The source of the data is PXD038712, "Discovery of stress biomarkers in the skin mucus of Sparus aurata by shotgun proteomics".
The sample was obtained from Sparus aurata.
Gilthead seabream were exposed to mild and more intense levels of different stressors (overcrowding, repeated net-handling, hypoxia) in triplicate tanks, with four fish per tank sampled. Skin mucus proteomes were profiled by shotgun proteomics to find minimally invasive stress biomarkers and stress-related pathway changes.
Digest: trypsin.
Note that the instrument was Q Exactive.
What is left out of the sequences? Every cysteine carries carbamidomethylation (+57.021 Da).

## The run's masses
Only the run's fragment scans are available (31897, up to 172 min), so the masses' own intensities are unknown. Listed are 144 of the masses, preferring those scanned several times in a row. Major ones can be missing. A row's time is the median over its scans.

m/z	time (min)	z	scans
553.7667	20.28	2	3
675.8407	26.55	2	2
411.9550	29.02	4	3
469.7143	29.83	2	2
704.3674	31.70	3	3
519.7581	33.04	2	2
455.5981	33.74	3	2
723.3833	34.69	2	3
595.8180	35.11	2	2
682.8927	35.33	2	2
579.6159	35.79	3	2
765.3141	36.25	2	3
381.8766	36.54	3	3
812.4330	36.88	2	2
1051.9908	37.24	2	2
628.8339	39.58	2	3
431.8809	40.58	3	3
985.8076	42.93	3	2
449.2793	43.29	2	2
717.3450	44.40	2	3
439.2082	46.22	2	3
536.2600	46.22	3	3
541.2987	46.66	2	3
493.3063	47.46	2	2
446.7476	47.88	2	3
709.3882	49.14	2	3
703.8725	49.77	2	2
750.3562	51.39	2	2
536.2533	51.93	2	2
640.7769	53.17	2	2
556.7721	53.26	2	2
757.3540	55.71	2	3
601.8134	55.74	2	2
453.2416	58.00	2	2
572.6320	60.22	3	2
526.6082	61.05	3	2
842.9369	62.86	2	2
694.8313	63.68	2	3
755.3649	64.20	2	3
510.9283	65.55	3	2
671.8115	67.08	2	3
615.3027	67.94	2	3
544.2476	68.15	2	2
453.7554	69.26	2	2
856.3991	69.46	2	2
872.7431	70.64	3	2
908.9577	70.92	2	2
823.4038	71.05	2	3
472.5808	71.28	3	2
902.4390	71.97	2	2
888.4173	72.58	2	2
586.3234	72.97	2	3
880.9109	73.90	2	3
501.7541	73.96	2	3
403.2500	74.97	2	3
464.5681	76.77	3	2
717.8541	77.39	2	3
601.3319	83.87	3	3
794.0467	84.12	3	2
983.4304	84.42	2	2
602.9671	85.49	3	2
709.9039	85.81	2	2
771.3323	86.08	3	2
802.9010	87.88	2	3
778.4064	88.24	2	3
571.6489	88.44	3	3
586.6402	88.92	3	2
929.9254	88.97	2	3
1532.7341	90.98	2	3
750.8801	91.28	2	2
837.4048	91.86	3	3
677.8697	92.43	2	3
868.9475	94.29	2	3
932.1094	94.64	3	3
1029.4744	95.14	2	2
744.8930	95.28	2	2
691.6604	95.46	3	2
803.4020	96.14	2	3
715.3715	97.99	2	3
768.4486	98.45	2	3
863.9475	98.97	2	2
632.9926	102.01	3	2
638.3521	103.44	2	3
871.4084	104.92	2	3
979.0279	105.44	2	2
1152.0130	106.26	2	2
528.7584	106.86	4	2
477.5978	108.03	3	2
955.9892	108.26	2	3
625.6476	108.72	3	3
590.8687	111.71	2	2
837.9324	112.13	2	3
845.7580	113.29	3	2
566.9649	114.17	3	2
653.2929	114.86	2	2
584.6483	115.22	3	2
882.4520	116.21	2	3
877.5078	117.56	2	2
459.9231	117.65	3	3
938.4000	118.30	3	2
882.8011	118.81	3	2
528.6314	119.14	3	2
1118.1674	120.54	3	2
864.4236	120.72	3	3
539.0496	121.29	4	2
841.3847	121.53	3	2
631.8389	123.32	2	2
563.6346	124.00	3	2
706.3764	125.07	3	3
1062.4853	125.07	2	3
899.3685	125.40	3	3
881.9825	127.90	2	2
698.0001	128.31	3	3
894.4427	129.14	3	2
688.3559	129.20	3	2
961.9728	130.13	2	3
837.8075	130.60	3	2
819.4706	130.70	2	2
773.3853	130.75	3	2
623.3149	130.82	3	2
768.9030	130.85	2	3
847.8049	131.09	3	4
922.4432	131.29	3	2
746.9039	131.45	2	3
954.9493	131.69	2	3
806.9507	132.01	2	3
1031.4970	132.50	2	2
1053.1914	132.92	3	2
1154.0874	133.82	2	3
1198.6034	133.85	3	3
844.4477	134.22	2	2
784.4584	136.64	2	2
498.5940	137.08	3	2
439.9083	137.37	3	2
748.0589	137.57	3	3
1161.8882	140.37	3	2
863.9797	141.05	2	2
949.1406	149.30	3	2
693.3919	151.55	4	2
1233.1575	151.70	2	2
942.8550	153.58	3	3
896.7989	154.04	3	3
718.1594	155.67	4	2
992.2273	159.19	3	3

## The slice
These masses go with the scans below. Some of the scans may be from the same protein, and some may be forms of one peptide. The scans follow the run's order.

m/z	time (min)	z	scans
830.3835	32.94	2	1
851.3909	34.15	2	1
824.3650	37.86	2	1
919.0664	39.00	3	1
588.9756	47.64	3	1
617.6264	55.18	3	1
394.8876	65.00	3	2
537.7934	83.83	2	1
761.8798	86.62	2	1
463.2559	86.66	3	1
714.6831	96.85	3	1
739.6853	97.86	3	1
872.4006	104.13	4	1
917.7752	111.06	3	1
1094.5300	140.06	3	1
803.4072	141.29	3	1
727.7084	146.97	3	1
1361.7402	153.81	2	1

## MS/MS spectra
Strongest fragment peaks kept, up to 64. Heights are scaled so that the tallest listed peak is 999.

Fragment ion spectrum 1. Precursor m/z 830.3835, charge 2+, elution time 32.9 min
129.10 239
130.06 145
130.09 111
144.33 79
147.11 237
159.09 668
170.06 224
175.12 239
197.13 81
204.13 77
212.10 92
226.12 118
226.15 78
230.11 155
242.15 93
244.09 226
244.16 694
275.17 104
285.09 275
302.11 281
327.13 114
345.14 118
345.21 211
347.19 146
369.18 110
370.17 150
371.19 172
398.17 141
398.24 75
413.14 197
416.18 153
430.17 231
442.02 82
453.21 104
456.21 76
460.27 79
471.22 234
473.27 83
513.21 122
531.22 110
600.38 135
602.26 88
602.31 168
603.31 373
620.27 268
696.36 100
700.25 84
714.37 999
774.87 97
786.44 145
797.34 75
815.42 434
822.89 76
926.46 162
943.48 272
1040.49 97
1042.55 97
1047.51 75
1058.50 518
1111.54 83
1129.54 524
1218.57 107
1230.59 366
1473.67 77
Interpreted peaks: y1 (147.11), y2 (244.16), y3 (345.21), y7 (714.37), y8 (815.42), y9 (943.48), y10 (1058.50), y11 (1129.54), y12 (1230.59), y14 (1473.67), b2 (302.11), b3 (430.17), b4 (531.22), b5 (602.26), y1-H2O (129.10), y1-NH3 (130.09), y2-H2O (226.15), y4-H2O (398.24), y7-H2O (696.36), y9-NH3 (926.46), y10-H2O (1040.49), y11-H2O (1111.54), b3-NH3 (413.14), b4-H2O (513.21), b6-NH3 (700.25), internal-QT-H2O (212.10), internal-QT (230.11), internal-DQ (244.09), internal-DQT-H2O (327.13), internal-DQT (345.14), internal-PSNA (370.17), internal-DQTA (416.18), internal-PSNAT (471.22), imm. W (159.09)
Matches:
  WDQTADQTPSNATPK, secure, 99%

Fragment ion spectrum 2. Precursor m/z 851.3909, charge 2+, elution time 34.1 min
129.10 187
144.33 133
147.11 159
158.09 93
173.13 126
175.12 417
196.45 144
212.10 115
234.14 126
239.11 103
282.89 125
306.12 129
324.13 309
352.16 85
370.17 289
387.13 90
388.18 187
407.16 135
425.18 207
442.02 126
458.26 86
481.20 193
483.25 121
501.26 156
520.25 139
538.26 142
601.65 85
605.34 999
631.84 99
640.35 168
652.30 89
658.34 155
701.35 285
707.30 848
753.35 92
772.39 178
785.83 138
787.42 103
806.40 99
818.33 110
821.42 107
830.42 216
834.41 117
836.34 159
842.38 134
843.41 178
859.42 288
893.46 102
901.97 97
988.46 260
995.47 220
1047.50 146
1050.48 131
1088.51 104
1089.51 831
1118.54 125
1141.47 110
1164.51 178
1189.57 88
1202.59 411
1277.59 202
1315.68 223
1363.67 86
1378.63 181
Interpreted peaks: y1 (147.11), y2 (234.14), y4 (481.20), y6 (707.30), y7 (836.34), y9 (1050.48), y10 (1164.51), y11 (1277.59), y12 (1378.63), b3 (324.13), b4 (425.18), b5 (538.26), b6 (652.30), b7 (753.35), b9 (995.47), y1-H2O (129.10), y7-H2O (818.33), b3-H2O (306.12), b4-H2O (407.16), b5-H2O (520.25), prec-H2O++ (842.38), internal-PEC (387.13)
Matches:
  ADHTLNTLEPECSSK, secure, 99%

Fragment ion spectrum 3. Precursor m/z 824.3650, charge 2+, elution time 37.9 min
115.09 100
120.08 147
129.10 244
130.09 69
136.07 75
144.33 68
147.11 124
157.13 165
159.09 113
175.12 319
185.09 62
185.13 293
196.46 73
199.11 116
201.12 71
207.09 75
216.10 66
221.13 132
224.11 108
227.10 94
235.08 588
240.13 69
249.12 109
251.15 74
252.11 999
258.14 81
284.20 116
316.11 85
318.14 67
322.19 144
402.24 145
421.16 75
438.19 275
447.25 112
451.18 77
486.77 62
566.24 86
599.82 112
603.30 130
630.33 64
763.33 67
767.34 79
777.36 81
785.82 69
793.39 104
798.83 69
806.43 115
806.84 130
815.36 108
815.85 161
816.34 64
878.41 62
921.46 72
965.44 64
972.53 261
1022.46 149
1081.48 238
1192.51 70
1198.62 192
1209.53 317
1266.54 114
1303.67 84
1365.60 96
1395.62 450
Interpreted peaks: no assignments
Matches: unidentified

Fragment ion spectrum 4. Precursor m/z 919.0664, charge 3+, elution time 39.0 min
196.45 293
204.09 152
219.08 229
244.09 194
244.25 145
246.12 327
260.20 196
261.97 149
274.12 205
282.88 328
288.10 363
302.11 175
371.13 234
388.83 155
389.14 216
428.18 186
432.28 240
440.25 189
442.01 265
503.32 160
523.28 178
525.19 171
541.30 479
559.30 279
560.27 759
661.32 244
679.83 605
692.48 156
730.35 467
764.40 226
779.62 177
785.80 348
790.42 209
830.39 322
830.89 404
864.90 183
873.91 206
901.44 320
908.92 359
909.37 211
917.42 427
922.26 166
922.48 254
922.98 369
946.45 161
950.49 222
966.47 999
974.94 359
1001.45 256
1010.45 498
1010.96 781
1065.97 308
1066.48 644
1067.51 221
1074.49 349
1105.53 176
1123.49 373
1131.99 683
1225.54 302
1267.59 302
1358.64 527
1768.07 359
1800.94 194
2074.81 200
Interpreted peaks: y5 (560.27), y6 (661.32), y9 (966.47), y10 (1067.51), y13 (1358.64), y13++ (679.83), y14++ (730.35), y16++ (830.39), y17++ (873.91), y18++ (917.42), y19++ (974.94), y20++ (1010.45), y21++ (1074.49), y22++ (1131.99), b2 (219.08), y17-H2O++ (864.90), y18-NH3++ (908.92), y20-H2O++ (1001.45), y21-NH3++ (1065.97), y22-NH3++ (1123.49), b3-H2O (288.10), internal-DQ (244.09), internal-SW-CO (246.12), internal-SW (274.12), internal-WD (302.11), internal-SWD-H2O (371.13), internal-SWD (389.14), y16++ isotope (830.89), y20++ isotope (1010.96), y21-NH3++ isotope (1066.48)
Matches:
  MSSWDQADSSAETPGHTPAHTPSNSR selected as M+1, secure, 99%

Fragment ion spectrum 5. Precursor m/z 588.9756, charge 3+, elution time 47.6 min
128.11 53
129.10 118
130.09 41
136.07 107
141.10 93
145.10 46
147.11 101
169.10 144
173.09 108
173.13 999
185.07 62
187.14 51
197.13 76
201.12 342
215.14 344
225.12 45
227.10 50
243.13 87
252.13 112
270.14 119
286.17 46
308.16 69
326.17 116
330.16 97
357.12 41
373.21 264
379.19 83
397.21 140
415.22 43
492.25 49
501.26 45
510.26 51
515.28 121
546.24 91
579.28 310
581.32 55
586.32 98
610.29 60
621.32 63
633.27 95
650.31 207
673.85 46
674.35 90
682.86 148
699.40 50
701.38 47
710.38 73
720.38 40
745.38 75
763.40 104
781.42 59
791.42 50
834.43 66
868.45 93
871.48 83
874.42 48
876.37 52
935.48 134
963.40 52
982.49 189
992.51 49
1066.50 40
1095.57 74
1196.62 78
Interpreted peaks: y1 (147.11), y3 (373.21), y4 (510.26), y6 (710.38), y7 (781.42), y8 (868.45), y9 (982.49), y10 (1095.57), y11 (1196.62), y13++ (682.86), b2 (201.12), b3 (330.16), b15++ (745.38), y1-H2O (129.10), y1-NH3 (130.09), y4-H2O (492.25), y7-H2O (763.40), y13-H2O++ (673.85), y13-NH3++ (674.35), a2 (173.13), internal-AP-CO (141.10), internal-AT-CO (145.10), internal-AP (169.10), internal-AT (173.09), internal-TI-CO (187.14), internal-TI-H2O (197.13), internal-TI (215.14), internal-PE (227.10), internal-PAT-H2O (252.13), internal-PAT (270.14), internal-ATI (286.17), internal-VEAP (397.21)
Matches:
  TVEAPATINSASLHPEK, secure, 99%

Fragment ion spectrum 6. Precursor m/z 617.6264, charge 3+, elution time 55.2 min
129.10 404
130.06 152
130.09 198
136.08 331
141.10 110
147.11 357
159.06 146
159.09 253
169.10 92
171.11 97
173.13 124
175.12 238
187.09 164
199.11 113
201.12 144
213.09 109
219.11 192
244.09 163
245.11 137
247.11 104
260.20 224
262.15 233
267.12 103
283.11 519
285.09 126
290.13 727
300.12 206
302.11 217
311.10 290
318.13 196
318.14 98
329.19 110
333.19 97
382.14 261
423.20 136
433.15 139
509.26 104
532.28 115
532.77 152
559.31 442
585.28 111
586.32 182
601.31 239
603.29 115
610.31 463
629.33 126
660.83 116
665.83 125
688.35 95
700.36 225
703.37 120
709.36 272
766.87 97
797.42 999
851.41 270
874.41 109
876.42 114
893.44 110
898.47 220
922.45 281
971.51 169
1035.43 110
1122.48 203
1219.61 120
Interpreted peaks: y1 (175.12), y3 (329.19), y7 (629.33), y9 (797.42), y10 (898.47), y13 (1219.61), y13++ (610.31), y14++ (660.83), y15++ (709.36), y16++ (766.87), b2 (318.13), b3 (433.15), y11-H2O++ (509.26), y13-H2O++ (601.31), y15-H2O++ (700.36), b2-H2O (300.12), b9-H2O (1035.43), a2 (290.13), internal-TPSH (423.20), imm. W (159.09)
Matches:
  MWDPTPSHTPAGAATPGR selected as M+1, secure, 99%

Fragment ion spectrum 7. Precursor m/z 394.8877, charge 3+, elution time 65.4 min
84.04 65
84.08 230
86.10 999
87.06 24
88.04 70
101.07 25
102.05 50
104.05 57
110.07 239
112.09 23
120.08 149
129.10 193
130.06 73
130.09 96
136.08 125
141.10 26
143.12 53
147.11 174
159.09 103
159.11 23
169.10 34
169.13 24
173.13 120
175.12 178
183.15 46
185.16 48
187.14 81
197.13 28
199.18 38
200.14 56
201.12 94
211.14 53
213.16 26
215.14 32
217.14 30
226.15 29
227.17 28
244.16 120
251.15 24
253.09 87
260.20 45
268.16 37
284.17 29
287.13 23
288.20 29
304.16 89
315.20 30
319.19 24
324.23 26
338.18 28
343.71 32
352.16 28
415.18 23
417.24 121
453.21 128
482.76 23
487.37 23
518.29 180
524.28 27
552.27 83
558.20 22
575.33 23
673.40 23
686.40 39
Interpreted peaks: y1 (175.12), y2 (304.16), y3 (417.24), y4 (518.29), b2 (201.12), b3 (338.18), b4 (453.21), b5 (552.27), y2-NH3 (287.13), y8-H2O++ (482.76), a2 (173.13), a5 (524.28), internal-VL-CO (185.16), internal-LT-CO (187.14), internal-LT-H2O (197.13), internal-VL (213.16), internal-LT (215.14), internal-IH (251.15), internal-HD (253.09), internal-HDV (352.16), imm. E-H2O (84.04), imm. L/I (86.10), imm. D (88.04), imm. E (102.05), imm. H (110.07), imm. R-NH3 (112.09)
Matches:
  SIHDVLTLER, secure, 99%

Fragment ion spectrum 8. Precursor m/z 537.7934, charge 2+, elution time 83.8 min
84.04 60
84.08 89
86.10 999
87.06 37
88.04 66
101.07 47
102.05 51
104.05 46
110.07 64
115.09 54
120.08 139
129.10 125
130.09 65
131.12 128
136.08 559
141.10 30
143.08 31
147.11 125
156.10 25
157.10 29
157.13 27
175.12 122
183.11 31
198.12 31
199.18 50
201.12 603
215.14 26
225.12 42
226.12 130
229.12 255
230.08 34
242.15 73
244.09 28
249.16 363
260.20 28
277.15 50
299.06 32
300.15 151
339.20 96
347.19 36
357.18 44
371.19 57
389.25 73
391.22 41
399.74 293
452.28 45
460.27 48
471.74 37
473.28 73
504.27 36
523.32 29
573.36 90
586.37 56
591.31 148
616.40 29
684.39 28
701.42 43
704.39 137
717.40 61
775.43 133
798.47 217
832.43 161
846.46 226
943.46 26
Interpreted peaks: y1 (175.12), y3 (389.25), y4 (504.27), y5 (591.31), y6 (704.39), y7 (775.43), y8 (846.46), b2 (229.12), b3 (300.15), b4 (371.19), a1 (88.04), a2 (201.12), internal-AA-CO (115.09), internal-AA (143.08), internal-TI (215.14), imm. L/I (86.10)
Matches:
  DIAALSDTIR, secure, 99%

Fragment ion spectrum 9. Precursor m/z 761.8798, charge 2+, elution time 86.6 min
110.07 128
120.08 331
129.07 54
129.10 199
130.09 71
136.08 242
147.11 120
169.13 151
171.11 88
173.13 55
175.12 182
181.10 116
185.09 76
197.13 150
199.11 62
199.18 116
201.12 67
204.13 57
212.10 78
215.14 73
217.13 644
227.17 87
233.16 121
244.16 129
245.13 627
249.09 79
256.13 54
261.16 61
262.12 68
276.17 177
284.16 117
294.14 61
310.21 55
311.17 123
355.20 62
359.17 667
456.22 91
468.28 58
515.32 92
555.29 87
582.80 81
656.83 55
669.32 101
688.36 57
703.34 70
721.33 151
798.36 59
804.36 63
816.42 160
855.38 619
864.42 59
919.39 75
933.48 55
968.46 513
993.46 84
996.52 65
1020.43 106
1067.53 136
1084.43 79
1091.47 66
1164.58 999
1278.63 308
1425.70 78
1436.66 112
Interpreted peaks: y1 (175.12), y2 (276.17), y5 (669.32), y6 (798.36), y7 (855.38), y8 (968.46), y9 (1067.53), y10 (1164.58), y10++ (582.80), y11 (1278.63), y12 (1425.70), b2 (245.13), b3 (359.17), b4 (456.22), b5 (555.29), a2 (217.13), internal-PV-CO (169.13), internal-LG (171.11), internal-PV (197.13), internal-NP (212.10), internal-FN (262.12), internal-PVL (310.21), internal-NPV (311.17), imm. F (120.08), imm. Y (136.08)
Matches:
  PFNPVLGETYETR, secure, 99%

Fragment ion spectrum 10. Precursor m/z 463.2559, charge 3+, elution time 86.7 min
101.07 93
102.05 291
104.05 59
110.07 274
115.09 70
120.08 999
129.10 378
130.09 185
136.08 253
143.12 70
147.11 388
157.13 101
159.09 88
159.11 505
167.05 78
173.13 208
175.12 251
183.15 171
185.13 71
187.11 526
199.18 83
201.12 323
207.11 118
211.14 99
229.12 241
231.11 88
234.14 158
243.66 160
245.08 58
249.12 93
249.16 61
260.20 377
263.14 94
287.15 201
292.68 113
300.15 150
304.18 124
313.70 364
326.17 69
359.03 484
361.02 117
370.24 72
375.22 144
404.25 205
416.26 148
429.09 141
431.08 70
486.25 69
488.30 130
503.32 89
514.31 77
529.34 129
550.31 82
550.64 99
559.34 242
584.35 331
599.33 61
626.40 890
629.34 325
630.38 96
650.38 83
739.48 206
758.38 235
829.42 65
Interpreted peaks: y1 (147.11), y2 (260.20), y3 (375.22), y4 (488.30), y5 (559.34), y6 (630.38), b2 (304.18), b4 (514.31), b5 (629.34), b6 (758.38), b7 (829.42), y1-H2O (129.10), y1-NH3 (130.09), b2-NH3 (287.15), internal-ALD (300.15), internal-PID (326.17), imm. E (102.05), imm. F (120.08)
Matches:
  FRPIDEAALDLK, secure, 99%
Probably mixed in: SVLPLLQR (2+, m/z 463.29): y1 (175.12), b2 (187.11), y3 (416.26), y4 (529.34), y5 (626.40), y6 (739.48)

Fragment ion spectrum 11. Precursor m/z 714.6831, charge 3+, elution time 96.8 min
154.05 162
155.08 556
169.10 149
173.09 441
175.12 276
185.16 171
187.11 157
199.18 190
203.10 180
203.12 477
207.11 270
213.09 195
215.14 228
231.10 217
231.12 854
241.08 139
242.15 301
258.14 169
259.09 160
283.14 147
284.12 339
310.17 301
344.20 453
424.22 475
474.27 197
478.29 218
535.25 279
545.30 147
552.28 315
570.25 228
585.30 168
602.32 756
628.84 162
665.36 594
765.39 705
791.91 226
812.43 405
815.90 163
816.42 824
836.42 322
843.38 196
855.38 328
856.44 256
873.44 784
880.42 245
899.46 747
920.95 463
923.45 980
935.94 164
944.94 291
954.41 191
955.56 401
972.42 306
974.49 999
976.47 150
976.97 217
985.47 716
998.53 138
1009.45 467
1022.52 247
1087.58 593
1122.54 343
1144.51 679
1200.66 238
Interpreted peaks: y2 (310.17), y3 (424.22), y4 (552.28), y5 (665.36), y6 (812.43), y7 (899.46), y8 (998.53), y13++ (791.91), y14++ (856.44), y15++ (920.95), y16++ (985.47), b2 (173.09), b10 (1144.51), y4-NH3 (535.25), y16-H2O++ (976.47), y16-NH3++ (976.97), b2-H2O (155.08), b3-H2O (284.12)
Matches:
  ATEEELRAEDVSFLQNYK, secure, 99%
Probably mixed in: VGEPGQTGEPGLVSAYGAGLER (3+, m/z 715.36): y1 (175.12), y4 (474.27), y5 (545.30), y6 (602.32), y7 (765.39), y8 (836.42), b9 (855.38), y9 (923.45), b11 (1009.45), y10 (1022.52), b12 (1122.54)

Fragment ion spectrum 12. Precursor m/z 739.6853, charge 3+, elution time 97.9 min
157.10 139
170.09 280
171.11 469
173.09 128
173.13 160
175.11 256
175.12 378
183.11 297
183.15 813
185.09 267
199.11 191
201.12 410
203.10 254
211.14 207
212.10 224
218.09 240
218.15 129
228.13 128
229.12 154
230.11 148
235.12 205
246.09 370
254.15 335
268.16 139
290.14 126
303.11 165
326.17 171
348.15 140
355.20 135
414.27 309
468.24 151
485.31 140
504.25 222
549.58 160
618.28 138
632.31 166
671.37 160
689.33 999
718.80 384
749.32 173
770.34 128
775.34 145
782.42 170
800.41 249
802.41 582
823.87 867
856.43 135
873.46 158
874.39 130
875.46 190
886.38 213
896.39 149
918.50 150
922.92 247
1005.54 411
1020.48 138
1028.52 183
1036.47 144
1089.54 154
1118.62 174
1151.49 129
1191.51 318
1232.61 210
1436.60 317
Interpreted peaks: y1 (175.12), y2 (290.14), y5 (618.28), y6 (749.32), y7 (886.38), y10 (1191.51), y13 (1436.60), y13++ (718.80), y14++ (775.34), y15++ (823.87), y16++ (874.39), y17++ (922.92), b2 (201.12), b2-H2O (183.11), b3-H2O (254.15), b4-H2O (355.20), a2 (173.13), internal-IGG (228.13), internal-PIG (268.16)
Matches:
  LSATPTPIGGMTGFHMQAEDR, secure, 99%
Probably mixed in: NMGFDIEADAPAVK (2+, m/z 739.35): b2 (246.09), b3 (303.11), y4 (414.27), y5 (485.31), y7 (671.37), y8 (800.41), y10 (1028.52), y12 (1232.61)

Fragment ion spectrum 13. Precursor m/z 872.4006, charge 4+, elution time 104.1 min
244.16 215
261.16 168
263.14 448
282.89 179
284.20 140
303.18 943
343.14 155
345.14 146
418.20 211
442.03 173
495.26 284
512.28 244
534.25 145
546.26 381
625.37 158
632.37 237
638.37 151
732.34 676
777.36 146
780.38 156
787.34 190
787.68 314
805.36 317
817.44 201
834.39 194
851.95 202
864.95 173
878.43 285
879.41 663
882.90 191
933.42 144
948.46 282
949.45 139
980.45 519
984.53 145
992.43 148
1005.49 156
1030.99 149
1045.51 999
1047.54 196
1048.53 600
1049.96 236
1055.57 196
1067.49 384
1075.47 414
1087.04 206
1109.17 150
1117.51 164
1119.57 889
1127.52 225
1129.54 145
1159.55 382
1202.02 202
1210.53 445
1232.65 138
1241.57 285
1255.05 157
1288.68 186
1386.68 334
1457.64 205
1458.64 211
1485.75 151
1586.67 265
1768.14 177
Interpreted peaks: y2 (303.18), y3 (418.20), y4 (546.26), y5 (732.34), y6 (879.41), y7 (980.45), y8 (1127.52), y9 (1241.57), y11 (1457.64), y12 (1586.67), y20++ (1210.53), y27+++ (1075.47), b2 (263.14), b9 (1067.49), b21+++ (787.34), y20-NH3++ (1202.02), internal-SEQ (345.14), b21+++ isotope (787.68), y11 isotope (1458.64)
Matches:
  YVSEQVSHHPPISACHAESENFTFWQDQR, probable, 90%

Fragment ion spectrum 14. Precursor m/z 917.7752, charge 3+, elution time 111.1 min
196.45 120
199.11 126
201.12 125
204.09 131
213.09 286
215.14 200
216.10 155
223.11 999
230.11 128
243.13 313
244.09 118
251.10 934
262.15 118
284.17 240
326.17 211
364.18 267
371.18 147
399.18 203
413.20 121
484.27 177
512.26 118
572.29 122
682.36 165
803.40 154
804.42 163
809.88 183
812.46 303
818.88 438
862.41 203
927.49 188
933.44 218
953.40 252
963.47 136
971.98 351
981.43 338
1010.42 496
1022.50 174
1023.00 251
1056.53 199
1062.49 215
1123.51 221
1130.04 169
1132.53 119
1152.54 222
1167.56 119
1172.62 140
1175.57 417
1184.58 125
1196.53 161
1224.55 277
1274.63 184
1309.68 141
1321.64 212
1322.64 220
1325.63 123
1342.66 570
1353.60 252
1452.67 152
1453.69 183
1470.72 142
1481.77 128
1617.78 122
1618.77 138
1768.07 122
Interpreted peaks: y2 (284.17), y8 (812.46), y9 (927.49), y10 (1056.53), y11 (1184.58), y13 (1342.66), y14 (1470.72), y15 (1617.78), y18++ (971.98), y19++ (1022.50), y21++ (1130.04), b2 (251.10), b3 (364.18), y11-NH3 (1167.56), y13-NH3 (1325.63), y14-NH3 (1453.69), y18-NH3++ (963.47), a2 (223.11), internal-PDL (326.17), y19++ isotope (1023.00), y15 isotope (1618.77)
Matches:
  SYLESQTPDLFQGTQEDGSSALLHK, secure, 99%

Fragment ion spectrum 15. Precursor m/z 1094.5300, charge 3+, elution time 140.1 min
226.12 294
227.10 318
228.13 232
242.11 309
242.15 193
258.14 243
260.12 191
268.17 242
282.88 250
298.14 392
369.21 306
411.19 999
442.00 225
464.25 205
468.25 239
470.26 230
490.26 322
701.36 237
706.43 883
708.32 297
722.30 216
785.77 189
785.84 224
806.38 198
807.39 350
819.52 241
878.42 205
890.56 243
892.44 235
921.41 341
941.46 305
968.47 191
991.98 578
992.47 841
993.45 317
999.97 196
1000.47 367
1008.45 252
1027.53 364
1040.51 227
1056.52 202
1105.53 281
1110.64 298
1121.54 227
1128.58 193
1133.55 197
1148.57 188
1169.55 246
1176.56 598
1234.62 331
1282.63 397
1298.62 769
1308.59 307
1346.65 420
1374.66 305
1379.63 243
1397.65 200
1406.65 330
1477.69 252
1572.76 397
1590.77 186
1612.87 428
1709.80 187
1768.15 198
Interpreted peaks: y8 (1027.53), y9 (1128.58), y11 (1346.65), y12 (1477.69), y13 (1590.77), y16++ (941.46), y17++ (991.98), y18++ (1040.51), y25++ (1406.65), b4 (369.21), b5 (470.26), y13-H2O (1572.76), y25-CH4SO++ (1374.66), y25-H2O++ (1397.65), internal-PIG (268.17), internal-PEQL (468.25), y17++ isotope (992.47)
Matches:
  TPIGTPAM(ox)NMATPTPGHLMSMTPEQLQAWR, uncertain, 50%
  TPIGTPAMNM(ox)ATPTPGHLMSMTPEQLQAWR, uncertain, 40%
Same sequence; the site is what is uncertain.

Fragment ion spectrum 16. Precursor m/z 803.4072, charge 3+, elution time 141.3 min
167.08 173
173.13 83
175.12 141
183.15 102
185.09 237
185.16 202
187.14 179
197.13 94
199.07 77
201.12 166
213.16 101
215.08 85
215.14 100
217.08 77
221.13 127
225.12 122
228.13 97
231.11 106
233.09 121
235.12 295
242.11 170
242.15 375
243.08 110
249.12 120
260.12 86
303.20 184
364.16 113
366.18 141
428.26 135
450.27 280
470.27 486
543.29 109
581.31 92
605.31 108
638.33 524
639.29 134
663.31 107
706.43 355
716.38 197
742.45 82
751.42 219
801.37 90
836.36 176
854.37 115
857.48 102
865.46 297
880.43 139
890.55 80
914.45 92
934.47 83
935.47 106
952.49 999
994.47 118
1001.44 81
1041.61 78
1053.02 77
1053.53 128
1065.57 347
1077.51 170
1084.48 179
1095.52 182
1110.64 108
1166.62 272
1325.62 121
Interpreted peaks: y3 (303.20), y4 (450.27), y5 (581.31), y6 (638.33), y7 (751.42), y8 (865.46), y9 (952.49), y10 (1065.57), y11 (1166.62), b2 (242.15), b5 (605.31), b7 (880.43), b9 (994.47), b10 (1095.52), b17++ (914.45), y9-H2O (934.47), y9-NH3 (935.47), b2-NH3 (225.12), b10-H2O (1077.51), b12-H2O (1325.62), b12-H2O++ (663.31), internal-IS-CO (173.13), internal-TI-CO (187.14), internal-TI-H2O (197.13), internal-IS (201.12), internal-TI (215.14), internal-TF-CO (221.13), internal-NL (228.13), internal-TF-H2O (231.11), internal-PH (235.12), internal-TF (249.12), internal-PHE (364.16), internal-PHEFQ (639.29)
Matches:
  LQPHEFQGGTFTISNLGMFGVK, secure, 99%

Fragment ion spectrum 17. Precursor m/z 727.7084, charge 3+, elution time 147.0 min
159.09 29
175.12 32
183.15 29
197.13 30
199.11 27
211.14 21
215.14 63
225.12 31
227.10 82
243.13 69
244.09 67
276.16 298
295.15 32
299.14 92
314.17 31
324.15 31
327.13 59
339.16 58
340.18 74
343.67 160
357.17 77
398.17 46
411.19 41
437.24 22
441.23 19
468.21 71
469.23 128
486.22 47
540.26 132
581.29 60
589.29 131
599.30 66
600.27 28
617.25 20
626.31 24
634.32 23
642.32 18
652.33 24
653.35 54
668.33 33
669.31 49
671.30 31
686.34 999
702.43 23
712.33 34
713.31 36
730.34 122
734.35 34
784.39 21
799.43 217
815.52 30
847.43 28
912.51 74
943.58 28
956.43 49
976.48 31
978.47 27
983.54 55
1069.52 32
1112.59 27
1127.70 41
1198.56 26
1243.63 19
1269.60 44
Interpreted peaks: y1 (175.12), y2 (276.16), y5 (589.29), y5++ (295.15), y6 (686.34), y6++ (343.67), y7 (799.43), y8 (912.51), y9 (983.54), y10 (1112.59), b2 (243.13), b3 (357.17), b4 (486.22), b5 (599.30), b6 (730.34), b8 (956.43), b9 (1069.52), b10 (1198.56), b11 (1269.60), y6-H2O (668.33), y6-NH3 (669.31), b2-H2O (225.12), b3-H2O (339.16), b4-H2O (468.21), b5-H2O (581.29), b6-H2O (712.33), b6-NH3 (713.31), a2 (215.14), internal-LP-CO (183.15), internal-PT (199.11), internal-LP (211.14), internal-PE (227.10), internal-NE (244.09), internal-LEA (314.17), internal-PEL (340.18), internal-PPTD (411.19), internal-PELE (469.23), internal-PELEA (540.26), internal-PELEAI (653.35)
Matches:
  ELNELMPELEAILPPTDTR, secure, 99%

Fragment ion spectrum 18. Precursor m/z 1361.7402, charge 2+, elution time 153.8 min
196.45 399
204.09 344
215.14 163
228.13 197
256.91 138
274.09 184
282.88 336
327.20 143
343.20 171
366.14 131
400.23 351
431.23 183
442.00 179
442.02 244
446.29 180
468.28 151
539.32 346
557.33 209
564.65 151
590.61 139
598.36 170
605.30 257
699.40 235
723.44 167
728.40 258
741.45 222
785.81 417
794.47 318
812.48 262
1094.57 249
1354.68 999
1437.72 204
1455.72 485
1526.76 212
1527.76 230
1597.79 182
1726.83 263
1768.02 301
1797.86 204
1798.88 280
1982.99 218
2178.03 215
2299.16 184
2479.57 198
Interpreted peaks: y4 (446.29), y10 (1094.57), y12 (1354.68), y13 (1455.72), y14 (1526.76), y15 (1597.79), y16 (1726.83), y17 (1797.86), b2 (215.14), b6 (557.33), b8 (741.45), b9 (812.48), y13-H2O (1437.72), b5-H2O (468.28), b6-H2O (539.32), b8-H2O (723.44), b9-H2O (794.47), internal-AIAA (327.20), internal-SALA (343.20), internal-PYGI (431.23), y14 isotope (1527.76)
Matches:
  TISALAIAALAEAATPYGIESFDSVLK, probable, 90%

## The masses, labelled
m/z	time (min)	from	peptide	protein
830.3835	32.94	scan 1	WDQTADQTPSNATPK	SF3B1
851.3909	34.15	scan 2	ADHTLNTLEPECSSK	BROX
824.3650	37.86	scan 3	not assigned	-
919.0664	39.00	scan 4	MSSWDQADSSAETPGHTPAHTPSNSR selected as M+1	SF3B1
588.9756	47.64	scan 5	TVEAPATINSASLHPEK	STRAP
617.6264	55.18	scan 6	MWDPTPSHTPAGAATPGR selected as M+1	SF3B1
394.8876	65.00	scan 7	SIHDVLTLER	Oxysterol-binding protein (A0A671TYZ2)
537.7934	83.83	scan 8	DIAALSDTIR	Uncharacterized protein (A0A671UJW9)
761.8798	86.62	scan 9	PFNPVLGETYETR	Oxysterol-binding protein (A0A671TYZ2)
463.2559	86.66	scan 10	FRPIDEAALDLK	Uncharacterized protein (A0A671UJW9)
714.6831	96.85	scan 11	ATEEELRAEDVSFLQNYK	a variant or close relative of Uncharacterized protein (A0A671UJW9)
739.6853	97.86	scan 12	LSATPTPIGGMTGFHMQAEDR	SF3B1
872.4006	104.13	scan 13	YVSEQVSHHPPISACHAESENFTFWQDQR	Oxysterol-binding protein (A0A671TYZ2)
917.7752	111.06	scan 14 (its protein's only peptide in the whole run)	SYLESQTPDLFQGTQEDGSSALLHK	B30.2/SPRY domain-containing protein (A0A671V0C5) (rests on one peptide)
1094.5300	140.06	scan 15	TPIGTPAM(ox)NMATPTPGHLMSMTPEQLQAWR (site uncertain)	SF3B1
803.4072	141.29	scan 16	LQPHEFQGGTFTISNLGMFGVK	DLAT
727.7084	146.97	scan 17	ELNELMPELEAILPPTDTR	Oxysterol-binding protein (A0A671TYZ2)
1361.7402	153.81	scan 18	TISALAIAALAEAATPYGIESFDSVLK	SF3B1

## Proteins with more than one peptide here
- Scans 1, 4, 6, 12, 15 and 18: 6 peptides of Splicing factor 3B subunit 1 (SF3B1, A0A671YK81). These scans cover residues 201-215, 217-242, 264-281, 368-397, 441-461 and 713-739 of its 1314 residues.
- Scans 7, 9, 13 and 17: 4 peptides of Oxysterol-binding protein (LOC115575913, A0A671TYZ2). These scans cover residues 390-399, 607-619, 627-655 and 796-814 of its 896 residues.
- Scans 8, 10 and 11: 3 peptides of Uncharacterized protein (A0A671UJW9) or of its close relatives.